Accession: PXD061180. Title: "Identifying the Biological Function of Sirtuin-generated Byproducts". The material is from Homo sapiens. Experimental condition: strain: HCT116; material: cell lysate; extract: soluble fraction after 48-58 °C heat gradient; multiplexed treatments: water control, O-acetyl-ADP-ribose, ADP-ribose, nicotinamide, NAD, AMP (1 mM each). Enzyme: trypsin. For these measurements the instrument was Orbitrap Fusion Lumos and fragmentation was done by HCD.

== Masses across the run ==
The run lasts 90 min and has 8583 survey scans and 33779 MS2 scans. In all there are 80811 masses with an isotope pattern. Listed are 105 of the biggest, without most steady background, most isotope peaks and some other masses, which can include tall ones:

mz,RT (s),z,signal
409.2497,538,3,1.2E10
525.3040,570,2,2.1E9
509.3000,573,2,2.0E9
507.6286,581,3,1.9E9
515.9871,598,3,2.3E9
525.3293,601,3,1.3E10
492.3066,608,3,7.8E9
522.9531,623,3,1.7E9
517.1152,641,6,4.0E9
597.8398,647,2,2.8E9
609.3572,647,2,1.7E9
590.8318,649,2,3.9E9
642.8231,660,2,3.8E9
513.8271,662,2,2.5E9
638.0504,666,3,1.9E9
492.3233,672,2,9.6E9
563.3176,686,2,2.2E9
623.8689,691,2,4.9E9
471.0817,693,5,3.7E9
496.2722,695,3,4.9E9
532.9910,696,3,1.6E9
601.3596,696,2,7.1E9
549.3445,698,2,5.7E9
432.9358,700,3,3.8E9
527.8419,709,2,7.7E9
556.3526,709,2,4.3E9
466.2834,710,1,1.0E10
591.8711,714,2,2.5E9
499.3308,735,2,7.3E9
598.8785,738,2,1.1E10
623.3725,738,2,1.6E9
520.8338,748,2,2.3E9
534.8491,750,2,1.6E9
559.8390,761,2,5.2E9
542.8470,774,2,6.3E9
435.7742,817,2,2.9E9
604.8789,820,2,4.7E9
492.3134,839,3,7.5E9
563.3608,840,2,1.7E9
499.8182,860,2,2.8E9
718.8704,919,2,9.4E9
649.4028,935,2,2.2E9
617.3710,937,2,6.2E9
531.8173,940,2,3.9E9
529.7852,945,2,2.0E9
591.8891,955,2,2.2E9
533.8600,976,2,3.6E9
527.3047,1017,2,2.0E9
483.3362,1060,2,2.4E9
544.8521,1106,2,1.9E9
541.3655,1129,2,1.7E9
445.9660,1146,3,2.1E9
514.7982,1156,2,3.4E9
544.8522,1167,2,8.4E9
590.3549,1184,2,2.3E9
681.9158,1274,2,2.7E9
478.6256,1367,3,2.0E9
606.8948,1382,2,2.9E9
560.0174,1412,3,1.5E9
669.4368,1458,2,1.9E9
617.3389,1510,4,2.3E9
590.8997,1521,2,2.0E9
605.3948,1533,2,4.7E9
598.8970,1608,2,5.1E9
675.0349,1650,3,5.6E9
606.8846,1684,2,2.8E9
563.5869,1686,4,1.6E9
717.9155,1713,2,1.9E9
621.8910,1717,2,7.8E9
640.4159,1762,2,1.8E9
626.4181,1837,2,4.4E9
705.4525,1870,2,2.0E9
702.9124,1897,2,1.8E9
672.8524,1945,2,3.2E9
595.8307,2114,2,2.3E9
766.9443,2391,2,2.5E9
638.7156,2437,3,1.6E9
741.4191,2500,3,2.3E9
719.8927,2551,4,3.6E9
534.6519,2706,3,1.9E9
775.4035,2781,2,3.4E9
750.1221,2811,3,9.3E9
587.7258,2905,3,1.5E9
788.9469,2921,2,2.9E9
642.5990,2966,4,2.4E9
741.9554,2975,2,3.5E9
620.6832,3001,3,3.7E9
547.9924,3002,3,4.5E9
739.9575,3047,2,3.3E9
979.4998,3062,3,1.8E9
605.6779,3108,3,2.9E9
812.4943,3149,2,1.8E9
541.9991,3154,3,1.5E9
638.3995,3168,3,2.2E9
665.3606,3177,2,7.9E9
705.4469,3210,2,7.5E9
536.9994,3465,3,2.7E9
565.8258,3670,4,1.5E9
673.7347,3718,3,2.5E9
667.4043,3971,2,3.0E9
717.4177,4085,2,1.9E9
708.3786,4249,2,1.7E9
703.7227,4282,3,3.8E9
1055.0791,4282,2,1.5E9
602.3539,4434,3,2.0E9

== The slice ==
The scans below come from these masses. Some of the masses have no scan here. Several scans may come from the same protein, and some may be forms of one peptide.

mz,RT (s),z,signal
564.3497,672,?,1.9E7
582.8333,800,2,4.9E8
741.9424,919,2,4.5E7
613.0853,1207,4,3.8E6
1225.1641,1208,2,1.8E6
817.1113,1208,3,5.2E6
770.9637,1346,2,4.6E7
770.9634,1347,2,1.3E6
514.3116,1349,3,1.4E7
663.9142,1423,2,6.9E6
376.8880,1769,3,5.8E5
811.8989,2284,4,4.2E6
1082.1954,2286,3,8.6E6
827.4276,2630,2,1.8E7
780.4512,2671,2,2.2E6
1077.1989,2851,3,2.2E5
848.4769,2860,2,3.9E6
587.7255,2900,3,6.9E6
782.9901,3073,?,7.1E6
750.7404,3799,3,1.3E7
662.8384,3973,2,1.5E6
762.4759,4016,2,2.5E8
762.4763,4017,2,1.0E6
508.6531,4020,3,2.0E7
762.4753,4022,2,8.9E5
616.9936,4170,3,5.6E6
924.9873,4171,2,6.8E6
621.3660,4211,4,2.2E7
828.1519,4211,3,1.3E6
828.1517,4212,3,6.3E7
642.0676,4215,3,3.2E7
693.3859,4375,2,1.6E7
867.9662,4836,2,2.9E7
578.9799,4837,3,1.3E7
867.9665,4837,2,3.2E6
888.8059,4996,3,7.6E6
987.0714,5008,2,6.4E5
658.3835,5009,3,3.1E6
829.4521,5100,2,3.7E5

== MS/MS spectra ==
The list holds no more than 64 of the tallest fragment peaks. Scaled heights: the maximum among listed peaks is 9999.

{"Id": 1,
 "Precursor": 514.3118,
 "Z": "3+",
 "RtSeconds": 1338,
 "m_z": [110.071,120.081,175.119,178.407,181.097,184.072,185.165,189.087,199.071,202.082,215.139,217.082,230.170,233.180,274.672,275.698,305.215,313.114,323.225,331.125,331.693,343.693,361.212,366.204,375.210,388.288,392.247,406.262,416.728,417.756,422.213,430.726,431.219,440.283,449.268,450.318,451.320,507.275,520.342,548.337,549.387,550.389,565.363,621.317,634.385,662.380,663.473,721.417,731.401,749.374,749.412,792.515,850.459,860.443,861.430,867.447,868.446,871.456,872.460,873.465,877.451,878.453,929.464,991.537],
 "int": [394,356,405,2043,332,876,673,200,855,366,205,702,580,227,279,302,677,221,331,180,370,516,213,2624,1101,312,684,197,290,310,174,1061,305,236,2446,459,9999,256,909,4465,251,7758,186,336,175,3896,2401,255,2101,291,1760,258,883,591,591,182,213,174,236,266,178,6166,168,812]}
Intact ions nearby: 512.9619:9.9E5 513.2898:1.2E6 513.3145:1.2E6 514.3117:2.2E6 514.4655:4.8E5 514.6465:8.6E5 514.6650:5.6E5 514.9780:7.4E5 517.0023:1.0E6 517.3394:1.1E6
Peak identities:
mz,ion
451.320,y1 +K(+304.21)
550.389,y2 +V
275.698,y2++
663.473,y3 +L
792.515,y4 +E
392.247,b1 +(+304.21)-S
449.268,b2 +G
548.337,b3 +V
662.380,b4 +N
749.412,b5 +S
878.453,b6 +E
991.537,b7 +L
731.401,b5-H2O
860.443,b6-H2O
861.430,b6-NH3
520.342,a3
634.385,a4
721.417,a5
850.459,a6
184.072,int(NS-H2O)
189.087,int(SE-CO)
199.071,int(SE-H2O)
202.082,int(NS)
217.082,int(SE)
313.114,int(NSE-H2O)
331.125,int(NSE)
305.215,tag ion
Rank 1: (+304.21)-SGVNSELVK(+304.21) (confidence 0.99)

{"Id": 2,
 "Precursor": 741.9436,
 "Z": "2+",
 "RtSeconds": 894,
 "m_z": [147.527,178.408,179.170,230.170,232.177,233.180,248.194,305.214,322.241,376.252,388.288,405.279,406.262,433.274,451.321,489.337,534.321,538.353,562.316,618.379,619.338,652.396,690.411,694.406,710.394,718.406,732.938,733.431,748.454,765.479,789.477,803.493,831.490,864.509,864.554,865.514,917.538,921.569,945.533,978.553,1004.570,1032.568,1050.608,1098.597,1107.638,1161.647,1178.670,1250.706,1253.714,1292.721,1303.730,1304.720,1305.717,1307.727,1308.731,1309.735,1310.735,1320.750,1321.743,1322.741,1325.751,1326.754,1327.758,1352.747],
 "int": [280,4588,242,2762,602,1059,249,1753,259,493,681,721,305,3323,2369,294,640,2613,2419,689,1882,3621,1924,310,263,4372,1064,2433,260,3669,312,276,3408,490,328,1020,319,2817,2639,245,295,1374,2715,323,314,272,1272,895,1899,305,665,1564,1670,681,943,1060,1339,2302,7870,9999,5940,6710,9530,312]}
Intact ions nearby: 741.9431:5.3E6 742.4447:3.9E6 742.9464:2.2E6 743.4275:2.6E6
Peak identities:
mz,ion
451.321,y1 +K(+304.21)
538.353,y2 +S
652.396,y3 +N
765.479,y4 +L
864.554,y5 +V
921.569,y6 +G
1050.608,y7 +E
433.274,b1 +(+304.21)-Q
562.316,b2 +E
619.338,b3 +G
718.406,b4 +V
831.490,b5 +L
945.533,b6 +N
1032.568,b7 +S
748.454,y4-NH3
405.279,a1
534.321,a2
690.411,a4
803.493,a5
917.538,a6
1004.570,a7
732.938,precursor-H2O++
733.431,precursor-NH3++
305.214,tag ion
Rank 1: (+304.21)-QEGVLNSK(+304.21) (confidence 0.99)

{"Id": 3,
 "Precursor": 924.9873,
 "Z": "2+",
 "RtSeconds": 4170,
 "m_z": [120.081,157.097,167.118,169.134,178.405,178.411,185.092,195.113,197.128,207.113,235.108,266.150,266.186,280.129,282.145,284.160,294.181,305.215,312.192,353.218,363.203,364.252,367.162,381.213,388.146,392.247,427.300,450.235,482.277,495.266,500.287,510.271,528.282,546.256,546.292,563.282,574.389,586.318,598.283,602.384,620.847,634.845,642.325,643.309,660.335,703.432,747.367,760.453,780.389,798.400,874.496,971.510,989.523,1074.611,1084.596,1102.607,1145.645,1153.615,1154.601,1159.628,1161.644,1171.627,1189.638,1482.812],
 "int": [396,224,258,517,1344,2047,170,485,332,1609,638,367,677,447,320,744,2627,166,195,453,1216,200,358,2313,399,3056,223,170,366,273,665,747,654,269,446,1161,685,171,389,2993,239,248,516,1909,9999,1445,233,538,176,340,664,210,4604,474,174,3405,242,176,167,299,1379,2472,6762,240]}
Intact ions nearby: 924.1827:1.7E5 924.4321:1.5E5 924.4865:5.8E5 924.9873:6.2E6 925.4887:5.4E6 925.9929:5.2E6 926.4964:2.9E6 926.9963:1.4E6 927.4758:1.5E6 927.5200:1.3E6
Peak identities:
mz,ion
280.129,y2 +FN
367.162,y3 +S
563.282,y5 +PV
660.335,y6 +P
747.367,y7 +S
392.247,b1 +(+304.21)-S
602.384,b3 +PI
703.432,b4 +T
760.453,b5 +G
874.496,b6 +N
989.523,b7 +D
1102.607,b8 +L
1189.638,b9 +S
1482.812,b12 +PPV
546.256,y5-NH3
642.325,y6-H2O
643.309,y6-NH3
971.510,b7-H2O
1084.596,b8-H2O
1171.627,b9-H2O
364.252,a1
574.389,a3
1074.611,a8
1161.644,a9
157.097,int(SP-CO)
167.118,int(PP-CO)
169.134,int(PV-CO)
185.092,int(SP)
195.113,int(PP)
197.128,int(PV)
207.113,int(SF-CO)
235.108,int(SF)
266.150,int(PVS-H2O)
282.145,int(SPP)
284.160,int(PVS)
294.181,int(PPV)
312.192,int(PIT)
381.213,int(SPPV)
388.146,int(TGND)
528.282,int(PPVSF)
598.283,int(PITGND)
120.081,immonium F
305.215,tag ion
Rank 1: (+304.21)-SPITGNDLSPPVSFN (confidence 0.99)

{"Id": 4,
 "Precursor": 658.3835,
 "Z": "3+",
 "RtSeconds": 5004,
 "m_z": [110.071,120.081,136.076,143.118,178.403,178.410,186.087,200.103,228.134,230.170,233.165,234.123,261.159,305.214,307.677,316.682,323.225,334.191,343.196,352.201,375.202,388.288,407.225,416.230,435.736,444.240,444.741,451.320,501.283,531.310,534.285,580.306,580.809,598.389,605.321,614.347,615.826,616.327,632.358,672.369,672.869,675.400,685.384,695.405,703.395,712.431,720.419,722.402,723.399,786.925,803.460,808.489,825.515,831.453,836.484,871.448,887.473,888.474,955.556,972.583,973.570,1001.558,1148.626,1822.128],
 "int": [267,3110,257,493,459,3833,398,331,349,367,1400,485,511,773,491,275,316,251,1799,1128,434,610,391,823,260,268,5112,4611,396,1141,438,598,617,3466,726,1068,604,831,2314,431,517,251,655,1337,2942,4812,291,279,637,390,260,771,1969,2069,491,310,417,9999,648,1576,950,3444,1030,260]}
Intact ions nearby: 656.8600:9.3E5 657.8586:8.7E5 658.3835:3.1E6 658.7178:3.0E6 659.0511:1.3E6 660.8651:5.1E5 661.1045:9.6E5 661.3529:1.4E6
Peak identities:
mz,ion
451.320,y1 +K(+304.21)
598.389,y2 +F
712.431,y3 +N
825.515,y4 +L
972.583,y5 +F
531.310,b2 +(+304.21)-PE
632.358,b3 +T
703.395,b4 +A
831.453,b5 +Q
888.474,b6 +G
1001.558,b7 +I
1148.626,b8 +F
695.405,y3-NH3
808.489,y4-NH3
955.556,y5-NH3
614.347,b3-H2O
685.384,b4-H2O
871.448,b6-NH3
675.400,a4
803.460,a5
973.570,a7
186.087,int(QG)
200.103,int(AQ)
228.134,int(LN)
233.165,int(IF-CO)
261.159,int(IF)
375.202,int(FLN)
120.081,immonium F
305.214,tag ion
Rank 1: (+304.21)-PETAQGIFLNFK(+304.21) (confidence 0.99)

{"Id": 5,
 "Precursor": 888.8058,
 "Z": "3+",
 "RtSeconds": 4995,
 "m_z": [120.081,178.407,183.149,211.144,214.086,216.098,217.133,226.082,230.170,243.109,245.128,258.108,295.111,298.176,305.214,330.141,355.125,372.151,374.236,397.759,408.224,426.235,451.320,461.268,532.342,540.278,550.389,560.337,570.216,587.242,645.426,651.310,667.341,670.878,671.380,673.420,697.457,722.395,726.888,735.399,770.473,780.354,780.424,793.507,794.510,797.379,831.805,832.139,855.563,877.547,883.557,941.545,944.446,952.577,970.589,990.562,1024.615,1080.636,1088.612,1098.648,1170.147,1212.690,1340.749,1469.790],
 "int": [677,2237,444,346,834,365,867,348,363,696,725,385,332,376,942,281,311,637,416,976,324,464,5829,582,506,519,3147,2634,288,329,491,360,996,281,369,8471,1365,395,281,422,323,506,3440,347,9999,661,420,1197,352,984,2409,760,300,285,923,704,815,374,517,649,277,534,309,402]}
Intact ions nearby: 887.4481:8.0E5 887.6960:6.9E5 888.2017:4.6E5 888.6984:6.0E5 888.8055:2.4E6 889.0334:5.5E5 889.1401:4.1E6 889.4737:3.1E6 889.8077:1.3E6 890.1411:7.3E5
Peak identities: nothing assigned
Rank 1: no confident match

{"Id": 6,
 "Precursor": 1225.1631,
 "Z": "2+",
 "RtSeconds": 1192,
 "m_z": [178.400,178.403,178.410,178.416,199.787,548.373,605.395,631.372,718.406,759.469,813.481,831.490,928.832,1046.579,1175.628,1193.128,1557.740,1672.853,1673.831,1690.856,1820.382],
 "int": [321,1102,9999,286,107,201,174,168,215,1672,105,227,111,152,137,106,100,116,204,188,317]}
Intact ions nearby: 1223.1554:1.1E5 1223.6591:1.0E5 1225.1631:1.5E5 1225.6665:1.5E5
Peak identities:
mz,ion
548.373,y2 +PK(+304.21)
605.395,y3 +G
759.469,y5 +PG
631.372,b3 +(+304.21)-PTQ
718.406,b4 +S
831.490,b5 +I
1046.579,b7 +SQ
1175.628,b8 +E
1690.856,b13
813.481,b5-H2O
1672.853,b13-H2O
1673.831,b13-NH3
Rank 1: (+304.21)-PTQSISQENTNSVPGGPK(+304.21) (confidence 0.90)

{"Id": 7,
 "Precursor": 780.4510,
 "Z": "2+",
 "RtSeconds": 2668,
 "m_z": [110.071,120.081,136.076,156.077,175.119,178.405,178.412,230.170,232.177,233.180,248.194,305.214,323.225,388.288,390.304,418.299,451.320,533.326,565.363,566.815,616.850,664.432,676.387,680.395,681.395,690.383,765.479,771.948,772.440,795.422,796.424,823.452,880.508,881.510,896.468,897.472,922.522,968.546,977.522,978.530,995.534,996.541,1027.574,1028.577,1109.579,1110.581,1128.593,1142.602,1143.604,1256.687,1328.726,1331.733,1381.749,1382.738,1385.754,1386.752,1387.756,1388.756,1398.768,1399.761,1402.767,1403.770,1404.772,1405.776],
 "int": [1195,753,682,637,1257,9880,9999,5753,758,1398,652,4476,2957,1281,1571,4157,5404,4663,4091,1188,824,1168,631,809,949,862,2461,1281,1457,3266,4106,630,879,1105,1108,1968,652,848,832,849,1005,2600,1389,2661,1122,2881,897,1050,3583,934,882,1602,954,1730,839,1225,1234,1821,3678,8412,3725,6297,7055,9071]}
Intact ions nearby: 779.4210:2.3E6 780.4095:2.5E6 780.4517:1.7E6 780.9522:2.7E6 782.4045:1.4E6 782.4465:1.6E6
Peak identities:
mz,ion
451.320,y1 +K(+304.21)
565.363,y2 +N
664.432,y3 +V
765.479,y4 +T
880.508,y5 +D
1027.574,y6 +F
1142.602,y7 +D
418.299,b1 +(+304.21)-I
533.326,b2 +D
680.395,b3 +F
795.422,b4 +D
896.468,b5 +T
995.534,b6 +V
1109.579,b7 +N
977.522,b6-H2O
390.304,a1
120.081,immonium F
305.214,tag ion
978.530,b6-H2O M+1
Rank 1: (+304.21)-IDFDTVNK(+304.21) (confidence 0.99)

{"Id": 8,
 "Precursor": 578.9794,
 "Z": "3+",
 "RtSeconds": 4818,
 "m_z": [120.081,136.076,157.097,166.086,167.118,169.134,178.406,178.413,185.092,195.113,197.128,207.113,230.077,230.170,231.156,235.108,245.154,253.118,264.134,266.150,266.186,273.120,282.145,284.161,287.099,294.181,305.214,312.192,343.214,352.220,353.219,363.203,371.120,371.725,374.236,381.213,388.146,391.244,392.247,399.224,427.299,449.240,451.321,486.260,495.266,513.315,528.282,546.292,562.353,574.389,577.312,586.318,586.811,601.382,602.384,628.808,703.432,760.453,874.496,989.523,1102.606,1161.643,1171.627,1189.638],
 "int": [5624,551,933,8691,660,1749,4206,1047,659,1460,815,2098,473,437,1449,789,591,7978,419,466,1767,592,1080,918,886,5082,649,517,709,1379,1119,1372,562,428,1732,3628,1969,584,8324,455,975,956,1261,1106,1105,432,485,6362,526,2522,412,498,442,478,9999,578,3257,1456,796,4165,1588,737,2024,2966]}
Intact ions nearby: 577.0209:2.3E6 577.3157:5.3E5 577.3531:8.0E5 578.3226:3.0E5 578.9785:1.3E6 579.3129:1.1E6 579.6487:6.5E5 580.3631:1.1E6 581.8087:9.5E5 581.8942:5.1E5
Against scan 3, the neutral mass is about 114.04 Da lighter. Recurring here: that scan's b1, b3, b4, b5, b6, b7, b8 and b9. Moved by the same mass: scan 3's y2 to 166.086 (y1 here), y3 to 253.118 (y2 here), y5 to 449.240 (y4 here), y6 to 546.292 (y5 here).
Peak identities:
mz,ion
166.086,y1 +F
253.118,y2 +S
449.240,y4 +PV
546.292,y5 +P
392.247,b1 +(+304.21)-S
602.384,b3 +PI
703.432,b4 +T
760.453,b5 +G
874.496,b6 +N
989.523,b7 +D
1102.606,b8 +L
1189.638,b9 +S
235.108,y2-H2O
528.282,y5-H2O
1171.627,b9-H2O
574.389,a3
1161.643,a9
157.097,int(SP-CO)
167.118,int(PP-CO)
169.134,int(PV-CO)
185.092,int(SP)
195.113,int(PP)
197.128,int(PV)
230.077,int(ND)
264.134,int(SPP-H2O)
266.150,int(PVS-H2O)
273.120,int(TGN)
282.145,int(SPP)
284.161,int(PVS)
287.099,int(GND)
294.181,int(PPV)
312.192,int(PIT)
381.213,int(SPPV)
388.146,int(TGND)
120.081,immonium F
305.214,tag ion
Rank 1: (+304.21)-SPITGNDLSPPVSF (confidence 0.99)

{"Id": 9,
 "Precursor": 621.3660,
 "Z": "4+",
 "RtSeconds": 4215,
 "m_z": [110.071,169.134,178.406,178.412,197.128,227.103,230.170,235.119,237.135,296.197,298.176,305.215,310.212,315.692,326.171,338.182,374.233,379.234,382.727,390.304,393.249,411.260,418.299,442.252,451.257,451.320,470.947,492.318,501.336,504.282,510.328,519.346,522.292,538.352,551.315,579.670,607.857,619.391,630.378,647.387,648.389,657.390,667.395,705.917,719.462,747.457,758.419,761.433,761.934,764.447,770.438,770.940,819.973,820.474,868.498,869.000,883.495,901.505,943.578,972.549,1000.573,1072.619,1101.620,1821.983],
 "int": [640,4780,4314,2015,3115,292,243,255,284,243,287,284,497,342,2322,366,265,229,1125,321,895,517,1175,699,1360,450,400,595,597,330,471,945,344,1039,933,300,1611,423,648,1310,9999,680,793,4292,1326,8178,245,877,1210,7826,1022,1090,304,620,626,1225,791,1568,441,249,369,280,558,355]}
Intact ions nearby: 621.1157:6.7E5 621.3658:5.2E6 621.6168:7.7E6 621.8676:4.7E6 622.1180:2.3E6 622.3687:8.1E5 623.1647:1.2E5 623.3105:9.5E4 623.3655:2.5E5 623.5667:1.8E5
Peak identities:
mz,ion
451.320,y1 +K(+304.21)
538.352,y2 +S
667.395,y3 +E
764.447,y4 +P
382.727,y4++
901.505,y5 +H
451.257,y5++
1000.573,y6 +V
1101.620,y7 +T
551.315,y7++
607.857,y8++ +L
657.390,y9++ +V
705.917,y10++ +P
470.947,y10+++
770.438,y11++ +E
819.973,y12++ +V
868.498,y13++ +P
418.299,b1 +(+304.21)-L
519.346,b2 +T
648.389,b3 +E
747.457,b4 +V
943.578,b6 +PV
1072.619,b7 +E
883.495,y5-H2O
442.252,y5-H2O++
761.433,y11-H2O++
501.336,b2-H2O
630.378,b3-H2O
390.304,a1
719.462,a4
169.134,int(VP-CO)
197.128,int(VP)
227.103,int(EP)
235.119,int(HP)
237.135,int(VH)
296.197,int(VPV)
310.212,int(PVL)
326.171,int(EVP)
338.182,int(TVH)
411.260,int(PVLT)
510.328,int(PVLTV)
522.292,int(PVEPV)
647.387,int(PVLTVH)
110.071,immonium H
305.215,tag ion
761.934,y11-H2O++ M+1
770.940,y11++ M+1
869.000,y13++ M+1
Rank 1: (+304.21)-LTEVPVEPVLTVHPESK(+304.21) (confidence 0.99)

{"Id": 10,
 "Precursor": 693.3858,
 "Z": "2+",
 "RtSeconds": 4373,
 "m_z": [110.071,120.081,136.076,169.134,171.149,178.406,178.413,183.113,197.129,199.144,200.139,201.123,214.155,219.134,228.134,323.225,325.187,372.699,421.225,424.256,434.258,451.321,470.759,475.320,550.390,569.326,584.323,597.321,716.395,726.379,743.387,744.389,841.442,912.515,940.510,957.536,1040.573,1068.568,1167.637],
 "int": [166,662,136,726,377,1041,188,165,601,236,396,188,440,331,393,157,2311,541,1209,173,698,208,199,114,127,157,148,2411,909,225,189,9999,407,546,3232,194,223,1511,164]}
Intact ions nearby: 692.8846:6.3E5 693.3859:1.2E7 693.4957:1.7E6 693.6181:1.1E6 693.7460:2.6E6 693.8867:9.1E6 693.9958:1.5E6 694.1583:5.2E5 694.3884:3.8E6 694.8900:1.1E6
Peak identities:
mz,ion
219.134,y2 +VT
434.258,b1 +(+304.21)-E
597.321,b2 +Y
744.389,b3 +F
841.442,b4 +P
940.510,b5 +V
1068.568,b6 +Q
1167.637,b7 +V
201.123,y2-H2O
726.379,b3-H2O
569.326,a2
716.395,a3
912.515,a5
1040.573,a6
169.134,int(PV-CO)
171.149,int(VV-CO)
197.129,int(PV)
199.144,int(VV)
200.139,int(VQ-CO)
228.134,int(VQ)
325.187,int(PVQ)
424.256,int(PVQV)
120.081,immonium F
136.076,immonium Y
Rank 1: (+304.21)-EYFPVQVVT (confidence 0.99)

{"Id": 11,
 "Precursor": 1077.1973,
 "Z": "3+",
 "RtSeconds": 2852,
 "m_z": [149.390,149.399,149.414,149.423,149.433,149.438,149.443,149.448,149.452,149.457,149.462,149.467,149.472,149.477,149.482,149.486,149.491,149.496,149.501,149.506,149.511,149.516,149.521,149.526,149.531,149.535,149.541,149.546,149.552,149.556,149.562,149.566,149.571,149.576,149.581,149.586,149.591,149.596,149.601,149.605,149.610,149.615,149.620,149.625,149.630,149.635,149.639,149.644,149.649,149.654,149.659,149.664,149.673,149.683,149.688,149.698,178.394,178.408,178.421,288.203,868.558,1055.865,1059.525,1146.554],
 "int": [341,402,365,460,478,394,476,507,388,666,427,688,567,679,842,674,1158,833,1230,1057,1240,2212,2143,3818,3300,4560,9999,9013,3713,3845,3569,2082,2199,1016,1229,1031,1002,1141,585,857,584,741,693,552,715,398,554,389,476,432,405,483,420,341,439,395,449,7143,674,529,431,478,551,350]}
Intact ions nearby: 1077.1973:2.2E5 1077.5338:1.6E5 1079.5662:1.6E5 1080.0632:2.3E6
Peak identities:
mz,ion
288.203,y2 +LR
1059.525,y9
1146.554,y10 +S
868.558,b2 +(+304.21)-MK(+304.21)
Rank 1: (+304.21)-MK(+304.21)PPAAC(+57.02)AGDM(+15.99)ADAASPC(+57.02)SVVNDLR picked at isotope +1 (confidence 0.35); or (+304.21)-M(+15.99)K(+304.21)PPAAC(+57.02)AGDMADAASPC(+57.02)SVVNDLR picked at isotope +1 (confidence 0.20); or other (confidence 0.45)
These differ only in where the modification sits.

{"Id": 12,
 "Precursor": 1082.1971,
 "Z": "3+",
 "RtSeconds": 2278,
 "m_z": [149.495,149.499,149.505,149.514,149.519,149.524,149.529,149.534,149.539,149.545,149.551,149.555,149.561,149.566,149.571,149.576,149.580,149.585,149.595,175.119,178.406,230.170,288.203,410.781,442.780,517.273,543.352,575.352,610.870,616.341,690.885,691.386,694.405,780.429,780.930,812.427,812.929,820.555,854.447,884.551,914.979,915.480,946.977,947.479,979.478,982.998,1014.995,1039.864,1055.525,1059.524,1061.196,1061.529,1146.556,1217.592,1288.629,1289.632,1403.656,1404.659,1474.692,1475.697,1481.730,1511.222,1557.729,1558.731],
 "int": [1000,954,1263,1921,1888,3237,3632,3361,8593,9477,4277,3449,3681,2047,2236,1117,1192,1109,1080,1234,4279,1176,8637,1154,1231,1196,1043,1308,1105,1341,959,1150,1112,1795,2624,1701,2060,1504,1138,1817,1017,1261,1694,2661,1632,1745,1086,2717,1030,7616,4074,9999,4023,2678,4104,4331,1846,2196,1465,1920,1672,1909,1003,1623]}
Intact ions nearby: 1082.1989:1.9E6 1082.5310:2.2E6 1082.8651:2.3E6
Peak identities:
mz,ion
175.119,y1 +R
288.203,y2 +L
517.273,y4 +ND
616.341,y5 +V
1059.524,y9
1146.556,y10 +S
1217.592,y11 +A
1288.629,y12 +A
1403.656,y13 +D
1474.692,y14 +A
884.551,b2 +(+304.21)-M(+15.99)K(+304.21)
442.780,b2++
575.352,b5++ +PPA
610.870,b6++ +A
690.885,b7++ +C(+57.02)
812.427,b10++ +AGD
1557.729,y15-CH4SO
820.555,b2-CH4SO
691.386,b7++ M+1
812.929,b10++ M+1
1289.632,y12 M+1
1404.659,y13 M+1
1475.697,y14 M+1
1558.731,y15-CH4SO M+1
Rank 1: (+304.21)-M(+15.99)K(+304.21)PPAAC(+57.02)AGDM(+15.99)ADAASPC(+57.02)SVVNDLR (confidence 0.99)

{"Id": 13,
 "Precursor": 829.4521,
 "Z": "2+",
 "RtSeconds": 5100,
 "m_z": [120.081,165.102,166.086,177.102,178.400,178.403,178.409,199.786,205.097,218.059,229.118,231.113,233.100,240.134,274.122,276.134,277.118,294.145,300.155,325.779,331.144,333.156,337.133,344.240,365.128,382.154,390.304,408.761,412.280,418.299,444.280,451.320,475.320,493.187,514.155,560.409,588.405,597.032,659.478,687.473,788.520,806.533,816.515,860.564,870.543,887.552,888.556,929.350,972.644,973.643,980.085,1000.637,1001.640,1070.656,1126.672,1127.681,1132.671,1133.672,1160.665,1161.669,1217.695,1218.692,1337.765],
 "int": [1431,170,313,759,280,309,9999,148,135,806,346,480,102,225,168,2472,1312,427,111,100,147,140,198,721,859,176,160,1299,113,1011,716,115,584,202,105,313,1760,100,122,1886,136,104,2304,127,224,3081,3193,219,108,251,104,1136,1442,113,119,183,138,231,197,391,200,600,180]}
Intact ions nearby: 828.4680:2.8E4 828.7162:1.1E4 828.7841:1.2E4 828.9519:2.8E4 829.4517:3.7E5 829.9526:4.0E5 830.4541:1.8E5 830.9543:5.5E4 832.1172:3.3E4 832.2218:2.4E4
Peak identities:
mz,ion
166.086,y1 +F
294.145,y2 +Q
418.299,b1 +(+304.21)-I
475.320,b2 +G
588.405,b3 +L
687.473,b4 +V
816.515,b5 +E
887.552,b6 +A
1000.637,b7 +L
1160.665,b8 +C(+57.02)
1217.695,b9 +G
276.134,y2-H2O
277.118,y2-NH3
390.304,a1
560.409,a3
659.478,a4
788.520,a5
972.644,a7
1132.671,a8
300.155,int(VEA)
331.144,int(LC(+57.02)G)
333.156,int(GFQ)
365.128,int(C(+57.02)GF)
493.187,int(C(+57.02)GFQ)
120.081,immonium F
888.556,b6 M+1
Rank 1: (+304.21)-IGLVEALC(+57.02)GFQF (confidence 0.99)

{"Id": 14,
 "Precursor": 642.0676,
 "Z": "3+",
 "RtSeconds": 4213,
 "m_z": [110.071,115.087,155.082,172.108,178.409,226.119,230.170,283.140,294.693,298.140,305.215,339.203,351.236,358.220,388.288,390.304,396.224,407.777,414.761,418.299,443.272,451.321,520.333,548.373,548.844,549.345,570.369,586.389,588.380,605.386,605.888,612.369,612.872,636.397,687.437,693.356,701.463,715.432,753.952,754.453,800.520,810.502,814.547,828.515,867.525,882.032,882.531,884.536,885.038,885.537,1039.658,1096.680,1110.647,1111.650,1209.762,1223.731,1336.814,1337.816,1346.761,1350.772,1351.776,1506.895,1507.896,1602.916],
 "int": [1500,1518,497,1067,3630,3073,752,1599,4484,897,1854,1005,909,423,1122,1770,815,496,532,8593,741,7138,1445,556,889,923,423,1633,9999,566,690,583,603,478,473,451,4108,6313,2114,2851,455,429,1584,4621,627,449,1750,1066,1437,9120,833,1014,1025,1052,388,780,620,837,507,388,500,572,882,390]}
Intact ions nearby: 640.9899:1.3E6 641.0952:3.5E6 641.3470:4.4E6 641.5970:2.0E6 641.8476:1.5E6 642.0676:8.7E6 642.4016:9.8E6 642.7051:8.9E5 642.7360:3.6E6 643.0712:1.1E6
Peak identities:
mz,ion
451.321,y1 +K(+304.21)
588.380,y2 +H
294.693,y2++
701.463,y3 +L
351.236,y3++
814.547,y4 +L
407.777,y4++
1039.658,y6 +PQ
520.333,y6++
1096.680,y7 +G
548.844,y7++
1209.762,y8 +L
605.386,y8++
1506.895,y11 +PAE
753.952,y11++
418.299,b1 +(+304.21)-L
586.389,b3 +PA
715.432,b4 +E
828.515,b5 +L
885.537,b6 +G
1110.647,b8 +PQ
1223.731,b9 +L
1336.814,b10 +L
570.369,y2-H2O
810.502,b5-H2O
867.525,b6-H2O
390.304,a1
687.437,a4
800.520,a5
636.397,precursor-NH3+++
155.082,int(GP)
226.119,int(PQ)
283.140,int(GPQ)
298.140,int(PAE)
339.203,int(PQL)
396.224,int(LGPQ)
110.071,immonium H
305.215,tag ion
549.345,y7++ M+1
605.888,y8++ M+1
754.453,y11++ M+1
1111.650,b8 M+1
1337.816,b10 M+1
1507.896,y11 M+1
Rank 1: (+304.21)-LPAELGPQLLHK(+304.21) (confidence 0.99)

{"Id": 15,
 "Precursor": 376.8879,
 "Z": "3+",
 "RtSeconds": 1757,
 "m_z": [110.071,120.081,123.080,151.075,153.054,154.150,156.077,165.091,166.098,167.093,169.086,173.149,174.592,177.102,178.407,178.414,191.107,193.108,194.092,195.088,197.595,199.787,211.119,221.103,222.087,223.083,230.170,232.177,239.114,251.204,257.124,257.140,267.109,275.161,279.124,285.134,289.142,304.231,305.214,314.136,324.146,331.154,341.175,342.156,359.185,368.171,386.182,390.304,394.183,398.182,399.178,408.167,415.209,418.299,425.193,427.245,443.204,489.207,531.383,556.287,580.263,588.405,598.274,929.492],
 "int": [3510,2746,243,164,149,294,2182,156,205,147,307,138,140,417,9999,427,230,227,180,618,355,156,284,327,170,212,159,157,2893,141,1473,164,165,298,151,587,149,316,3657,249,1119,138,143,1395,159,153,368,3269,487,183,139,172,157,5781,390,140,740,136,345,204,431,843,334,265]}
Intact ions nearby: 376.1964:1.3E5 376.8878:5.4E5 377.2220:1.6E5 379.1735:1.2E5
Peak identities:
mz,ion
156.077,y1 +H
257.124,y2 +T
394.183,y3 +H
197.595,y3++
598.274,y5 +GF
418.299,b1 +(+304.21)-L
531.383,b2 +L
588.405,b3 +G
239.114,y2-H2O
580.263,y5-H2O
390.304,a1
257.140,int(FH-CO)
285.134,int(FH)
342.156,int(GFH)
368.171,int(FHT-H2O)
386.182,int(FHT)
443.204,int(GFHT)
110.071,immonium H
120.081,immonium F
305.214,tag ion
Rank 1: (+304.21)-LLGFHTH (confidence 0.98)

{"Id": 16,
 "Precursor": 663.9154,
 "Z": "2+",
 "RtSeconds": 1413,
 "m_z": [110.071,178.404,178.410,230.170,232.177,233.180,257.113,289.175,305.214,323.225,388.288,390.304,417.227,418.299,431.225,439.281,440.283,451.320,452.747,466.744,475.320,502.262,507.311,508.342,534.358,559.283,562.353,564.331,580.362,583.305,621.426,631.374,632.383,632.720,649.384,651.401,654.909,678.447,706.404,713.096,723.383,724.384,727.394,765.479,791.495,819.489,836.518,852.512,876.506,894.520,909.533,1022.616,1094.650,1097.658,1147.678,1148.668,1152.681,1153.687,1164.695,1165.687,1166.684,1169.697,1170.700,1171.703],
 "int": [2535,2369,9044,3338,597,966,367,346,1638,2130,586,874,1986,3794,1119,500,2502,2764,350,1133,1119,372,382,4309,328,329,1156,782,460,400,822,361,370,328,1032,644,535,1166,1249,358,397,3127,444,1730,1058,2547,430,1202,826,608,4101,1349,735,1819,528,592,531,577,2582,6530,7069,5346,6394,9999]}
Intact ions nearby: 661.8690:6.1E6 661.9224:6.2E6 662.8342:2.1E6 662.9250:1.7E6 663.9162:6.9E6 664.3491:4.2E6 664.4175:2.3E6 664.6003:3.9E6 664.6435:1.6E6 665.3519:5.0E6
Peak identities:
mz,ion
451.320,y1 +K(+304.21)
508.342,y2 +G
621.426,y3 +I
678.447,y4 +G
765.479,y5 +S
852.512,y6 +S
909.533,y7 +G
418.299,b1 +(+304.21)-L
475.320,b2 +G
562.353,b3 +S
649.384,b4 +S
706.404,b5 +G
819.489,b6 +I
876.506,b7 +G
631.374,b4-H2O
390.304,a1
534.358,a3
791.495,a6
654.909,precursor-H2O++
305.214,tag ion
Rank 1: (+304.21)-LGSSGIGK(+304.21) (confidence 0.99)

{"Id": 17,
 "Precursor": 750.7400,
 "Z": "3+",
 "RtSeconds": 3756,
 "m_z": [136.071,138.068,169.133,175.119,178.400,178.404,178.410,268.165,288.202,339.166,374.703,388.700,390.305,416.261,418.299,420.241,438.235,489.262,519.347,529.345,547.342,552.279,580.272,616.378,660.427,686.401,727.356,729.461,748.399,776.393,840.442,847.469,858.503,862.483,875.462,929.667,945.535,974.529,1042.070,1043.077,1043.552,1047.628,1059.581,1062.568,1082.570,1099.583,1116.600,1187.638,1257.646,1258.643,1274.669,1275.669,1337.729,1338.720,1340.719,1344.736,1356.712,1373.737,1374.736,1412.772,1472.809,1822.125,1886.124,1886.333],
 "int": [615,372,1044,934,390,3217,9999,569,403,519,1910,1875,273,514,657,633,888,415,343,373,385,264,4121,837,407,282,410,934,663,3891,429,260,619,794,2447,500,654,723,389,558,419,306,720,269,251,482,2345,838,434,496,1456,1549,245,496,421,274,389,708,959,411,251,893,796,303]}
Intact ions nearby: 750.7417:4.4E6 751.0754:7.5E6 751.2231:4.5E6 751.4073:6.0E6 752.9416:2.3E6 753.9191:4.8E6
Peak identities:
mz,ion
175.119,y1 +R
288.202,y2 +L
416.261,y3 +Q
529.345,y4 +L
616.378,y5 +S
729.461,y6 +L
858.503,y7 +E
945.535,y8 +S
1059.581,y9 +N
1116.600,y10 +G
1187.638,y11 +A
1274.669,y12 +S
1373.737,y13 +V
1472.809,y14 +V
420.241,b1 +(+304.21)-D
580.272,b2 +C(+57.02)
776.393,b4 +PV
875.462,b5 +V
974.529,b6 +V
1099.583,y10-NH3
1257.646,y12-NH3
1356.712,y13-NH3
1043.552,b7-H2O
552.279,a2
748.399,a4
847.469,a5
1258.643,y12-NH3 M+1
1275.669,y12 M+1
1374.736,y13 M+1
Rank 1: (+304.21)-DC(+57.02)PVVVSAGNSELSLQLR picked at isotope +2 (confidence 0.99)

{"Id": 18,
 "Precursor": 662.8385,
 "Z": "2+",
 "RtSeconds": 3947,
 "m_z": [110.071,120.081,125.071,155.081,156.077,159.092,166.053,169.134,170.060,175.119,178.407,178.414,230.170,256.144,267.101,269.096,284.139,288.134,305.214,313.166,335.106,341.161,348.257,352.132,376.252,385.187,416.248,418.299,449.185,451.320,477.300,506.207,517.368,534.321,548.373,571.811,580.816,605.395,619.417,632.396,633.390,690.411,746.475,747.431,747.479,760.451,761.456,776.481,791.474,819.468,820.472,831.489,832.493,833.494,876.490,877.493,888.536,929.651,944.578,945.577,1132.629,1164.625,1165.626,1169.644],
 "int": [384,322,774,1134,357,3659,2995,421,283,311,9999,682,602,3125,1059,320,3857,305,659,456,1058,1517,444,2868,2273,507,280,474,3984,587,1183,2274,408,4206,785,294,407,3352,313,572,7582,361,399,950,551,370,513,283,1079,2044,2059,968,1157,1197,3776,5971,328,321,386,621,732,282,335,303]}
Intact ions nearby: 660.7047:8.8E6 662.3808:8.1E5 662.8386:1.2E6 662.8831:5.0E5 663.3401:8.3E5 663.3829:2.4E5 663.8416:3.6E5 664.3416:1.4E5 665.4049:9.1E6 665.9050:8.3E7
Peak identities:
mz,ion
166.053,y1 +M(+15.99)
352.132,y2 +W
449.185,y3 +P
506.207,y4 +G
376.252,b1 +(+304.21)-A
477.300,b2 +T
534.321,b3 +G
633.390,b4 +V
819.468,b5 +W
876.490,b6 +G
288.134,y2-CH4SO
385.187,y3-CH4SO
348.257,a1
605.395,a4
791.474,a5
155.081,int(GP)
256.144,int(PW-CO)
284.139,int(PW)
341.161,int(WGP)
159.092,immonium W
305.214,tag ion
820.472,b5 M+1
Rank 1: (+304.21)-ATGVWGPWM(+15.99) (confidence 0.99)

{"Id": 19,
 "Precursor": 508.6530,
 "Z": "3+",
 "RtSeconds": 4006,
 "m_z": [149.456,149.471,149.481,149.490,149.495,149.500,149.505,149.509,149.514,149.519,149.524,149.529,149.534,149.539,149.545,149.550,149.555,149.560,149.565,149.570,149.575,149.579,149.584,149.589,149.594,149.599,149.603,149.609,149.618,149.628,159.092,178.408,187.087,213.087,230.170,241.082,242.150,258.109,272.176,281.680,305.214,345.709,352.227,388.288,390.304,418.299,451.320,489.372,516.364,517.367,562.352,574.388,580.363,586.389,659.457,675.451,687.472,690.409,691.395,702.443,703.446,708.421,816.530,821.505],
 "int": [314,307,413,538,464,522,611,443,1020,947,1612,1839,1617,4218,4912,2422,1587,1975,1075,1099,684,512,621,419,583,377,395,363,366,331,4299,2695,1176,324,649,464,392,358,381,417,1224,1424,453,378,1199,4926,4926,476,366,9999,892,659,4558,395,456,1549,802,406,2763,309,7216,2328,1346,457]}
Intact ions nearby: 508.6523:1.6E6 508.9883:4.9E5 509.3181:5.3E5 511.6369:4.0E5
Peak identities:
mz,ion
451.320,y1 +K(+304.21)
580.363,y2 +E
708.421,y3 +Q
821.505,y4 +L
418.299,b1 +(+304.21)-I
517.367,b2 +V
703.446,b3 +W
816.530,b4 +L
562.352,y2-H2O
281.680,y2-H2O++
690.409,y3-H2O
691.395,y3-NH3
345.709,y3-H2O++
390.304,a1
489.372,a2
675.451,a3
242.150,int(LQ)
258.109,int(QE)
159.092,immonium W
305.214,tag ion
Rank 1: (+304.21)-IVWLQEK(+304.21) (confidence 0.95)

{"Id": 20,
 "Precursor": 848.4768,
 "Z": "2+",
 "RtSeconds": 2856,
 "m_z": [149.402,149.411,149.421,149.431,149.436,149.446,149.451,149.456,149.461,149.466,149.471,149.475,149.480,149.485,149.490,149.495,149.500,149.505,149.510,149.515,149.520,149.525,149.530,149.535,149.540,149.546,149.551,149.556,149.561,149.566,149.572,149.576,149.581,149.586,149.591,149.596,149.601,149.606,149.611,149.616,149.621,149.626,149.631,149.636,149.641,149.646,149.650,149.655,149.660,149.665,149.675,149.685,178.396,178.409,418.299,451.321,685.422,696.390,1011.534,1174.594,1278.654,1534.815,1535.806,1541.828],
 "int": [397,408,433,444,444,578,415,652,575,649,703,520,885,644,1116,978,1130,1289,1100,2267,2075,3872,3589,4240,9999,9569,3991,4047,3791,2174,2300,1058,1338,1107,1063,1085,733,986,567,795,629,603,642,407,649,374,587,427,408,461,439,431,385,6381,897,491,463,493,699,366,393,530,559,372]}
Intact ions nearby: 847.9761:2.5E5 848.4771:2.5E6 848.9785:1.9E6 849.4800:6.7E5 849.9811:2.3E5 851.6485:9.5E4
Peak identities:
mz,ion
451.321,y1 +K(+304.21)
685.422,y3 +YA
1278.654,y8
418.299,b1 +(+304.21)-I
696.390,b3 +YD
1011.534,b6 +SLD
1174.594,b7 +Y
Rank 1: (+304.21)-IYDSLDYAK(+304.21) (confidence 0.40); or other (confidence 0.60)

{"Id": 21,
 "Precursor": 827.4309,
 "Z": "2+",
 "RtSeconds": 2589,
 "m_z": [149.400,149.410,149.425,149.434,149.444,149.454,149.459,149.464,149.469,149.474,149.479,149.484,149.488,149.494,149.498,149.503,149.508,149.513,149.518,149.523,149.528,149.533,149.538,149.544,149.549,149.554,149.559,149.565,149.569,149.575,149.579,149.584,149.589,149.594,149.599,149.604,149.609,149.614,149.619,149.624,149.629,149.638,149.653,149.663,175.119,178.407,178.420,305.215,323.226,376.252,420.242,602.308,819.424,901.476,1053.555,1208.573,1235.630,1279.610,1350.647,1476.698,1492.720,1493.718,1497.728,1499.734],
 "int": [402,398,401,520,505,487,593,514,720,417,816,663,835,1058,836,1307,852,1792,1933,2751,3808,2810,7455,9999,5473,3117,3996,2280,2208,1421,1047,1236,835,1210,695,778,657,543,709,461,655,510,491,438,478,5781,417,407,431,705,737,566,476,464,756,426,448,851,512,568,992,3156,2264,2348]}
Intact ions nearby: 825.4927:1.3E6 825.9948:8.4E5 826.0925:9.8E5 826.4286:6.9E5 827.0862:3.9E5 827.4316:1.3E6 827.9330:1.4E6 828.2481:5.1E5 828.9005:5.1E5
Peak identities:
mz,ion
175.119,y1 +R
602.308,y5
376.252,b1 +(+304.21)-A
305.215,tag ion
Rank 1: (+304.21)-AAC(+57.02)FGLQPGC(+57.02)LR (confidence 0.35); or other (confidence 0.65)

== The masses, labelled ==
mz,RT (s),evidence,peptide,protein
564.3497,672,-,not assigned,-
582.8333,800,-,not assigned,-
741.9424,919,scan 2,(+304.21)-QEGVLNSK(+304.21),THOP1
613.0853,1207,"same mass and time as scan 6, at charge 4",(+304.21)-PTQSISQENTNSVPGGPK(+304.21),PRRC2B
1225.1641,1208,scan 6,(+304.21)-PTQSISQENTNSVPGGPK(+304.21),PRRC2B
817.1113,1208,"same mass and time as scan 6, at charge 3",(+304.21)-PTQSISQENTNSVPGGPK(+304.21),PRRC2B
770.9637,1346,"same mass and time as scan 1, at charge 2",(+304.21)-SGVNSELVK(+304.21),DEK
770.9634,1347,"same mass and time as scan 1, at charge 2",(+304.21)-SGVNSELVK(+304.21),DEK
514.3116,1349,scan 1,(+304.21)-SGVNSELVK(+304.21),DEK
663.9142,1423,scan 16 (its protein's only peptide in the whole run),(+304.21)-LGSSGIGK(+304.21),CLPB (rests on one peptide)
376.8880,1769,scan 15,(+304.21)-LLGFHTH,THOP1
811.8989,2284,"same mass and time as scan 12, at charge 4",(+304.21)-M(+15.99)K(+304.21)PPAAC(+57.02)AGDM(+15.99)ADAASPC(+57.02)SVVNDLR,THOP1
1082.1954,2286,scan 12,(+304.21)-M(+15.99)K(+304.21)PPAAC(+57.02)AGDM(+15.99)ADAASPC(+57.02)SVVNDLR,THOP1
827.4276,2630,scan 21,(+304.21)-AAC(+57.02)FGLQPGC(+57.02)LR (only a guess),"THOP1, if the peptide is right"
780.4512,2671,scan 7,(+304.21)-IDFDTVNK(+304.21),GARS1
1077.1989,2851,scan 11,(+304.21)-MK(+304.21)PPAAC(+57.02)AGDM(+15.99)ADAASPC(+57.02)SVVNDLR picked at isotope +1 (only a guess),"THOP1, if the peptide is right"
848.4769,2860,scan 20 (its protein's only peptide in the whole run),(+304.21)-IYDSLDYAK(+304.21) (only a guess),"RPS24, if the peptide is right (rests on one peptide)"
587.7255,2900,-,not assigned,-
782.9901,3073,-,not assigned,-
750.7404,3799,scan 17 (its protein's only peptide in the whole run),(+304.21)-DC(+57.02)PVVVSAGNSELSLQLR picked at isotope +2,SNX17 (rests on one peptide)
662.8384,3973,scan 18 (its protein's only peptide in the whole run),(+304.21)-ATGVWGPWM(+15.99),ARSB (rests on one peptide)
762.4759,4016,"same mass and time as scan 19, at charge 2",(+304.21)-IVWLQEK(+304.21),THOP1
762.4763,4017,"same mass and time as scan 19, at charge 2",(+304.21)-IVWLQEK(+304.21),THOP1
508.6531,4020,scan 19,(+304.21)-IVWLQEK(+304.21),THOP1
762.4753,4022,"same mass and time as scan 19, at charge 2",(+304.21)-IVWLQEK(+304.21),THOP1
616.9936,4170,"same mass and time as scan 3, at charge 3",(+304.21)-SPITGNDLSPPVSFN,GARS1
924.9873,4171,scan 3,(+304.21)-SPITGNDLSPPVSFN,GARS1
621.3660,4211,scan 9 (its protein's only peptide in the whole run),(+304.21)-LTEVPVEPVLTVHPESK(+304.21),PNN (rests on one peptide)
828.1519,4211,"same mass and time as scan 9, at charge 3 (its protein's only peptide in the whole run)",(+304.21)-LTEVPVEPVLTVHPESK(+304.21),PNN (rests on one peptide)
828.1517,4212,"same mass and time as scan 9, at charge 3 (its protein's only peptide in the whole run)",(+304.21)-LTEVPVEPVLTVHPESK(+304.21),PNN (rests on one peptide)
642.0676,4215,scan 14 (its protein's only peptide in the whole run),(+304.21)-LPAELGPQLLHK(+304.21),COMMD8 (rests on one peptide)
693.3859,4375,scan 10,(+304.21)-EYFPVQVVT,THOP1
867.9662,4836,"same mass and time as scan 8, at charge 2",(+304.21)-SPITGNDLSPPVSF,GARS1
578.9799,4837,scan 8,(+304.21)-SPITGNDLSPPVSF,GARS1
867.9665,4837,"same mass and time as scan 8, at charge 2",(+304.21)-SPITGNDLSPPVSF,GARS1
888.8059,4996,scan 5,not assigned,-
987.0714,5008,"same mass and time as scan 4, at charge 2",(+304.21)-PETAQGIFLNFK(+304.21),GARS1
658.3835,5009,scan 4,(+304.21)-PETAQGIFLNFK(+304.21),GARS1
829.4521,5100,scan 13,(+304.21)-IGLVEALC(+57.02)GFQF,DNAJA2

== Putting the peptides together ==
- Scans 2, 10, 12, 15 and 19: 5 peptides of Thimet oligopeptidase (THOP1, P52888). These scans cover residues 1-25, 122-128, 269-275, 358-366 and 629-636 of its 689 residues. Scans 11 and 21 may belong here too.
- Scans 3, 4, 7 and 8: 4 peptides of Glycine--tRNA ligase (GARS1, P41250). These scans cover residues 265-279, 298-309 and 672-679 of its 739 residues.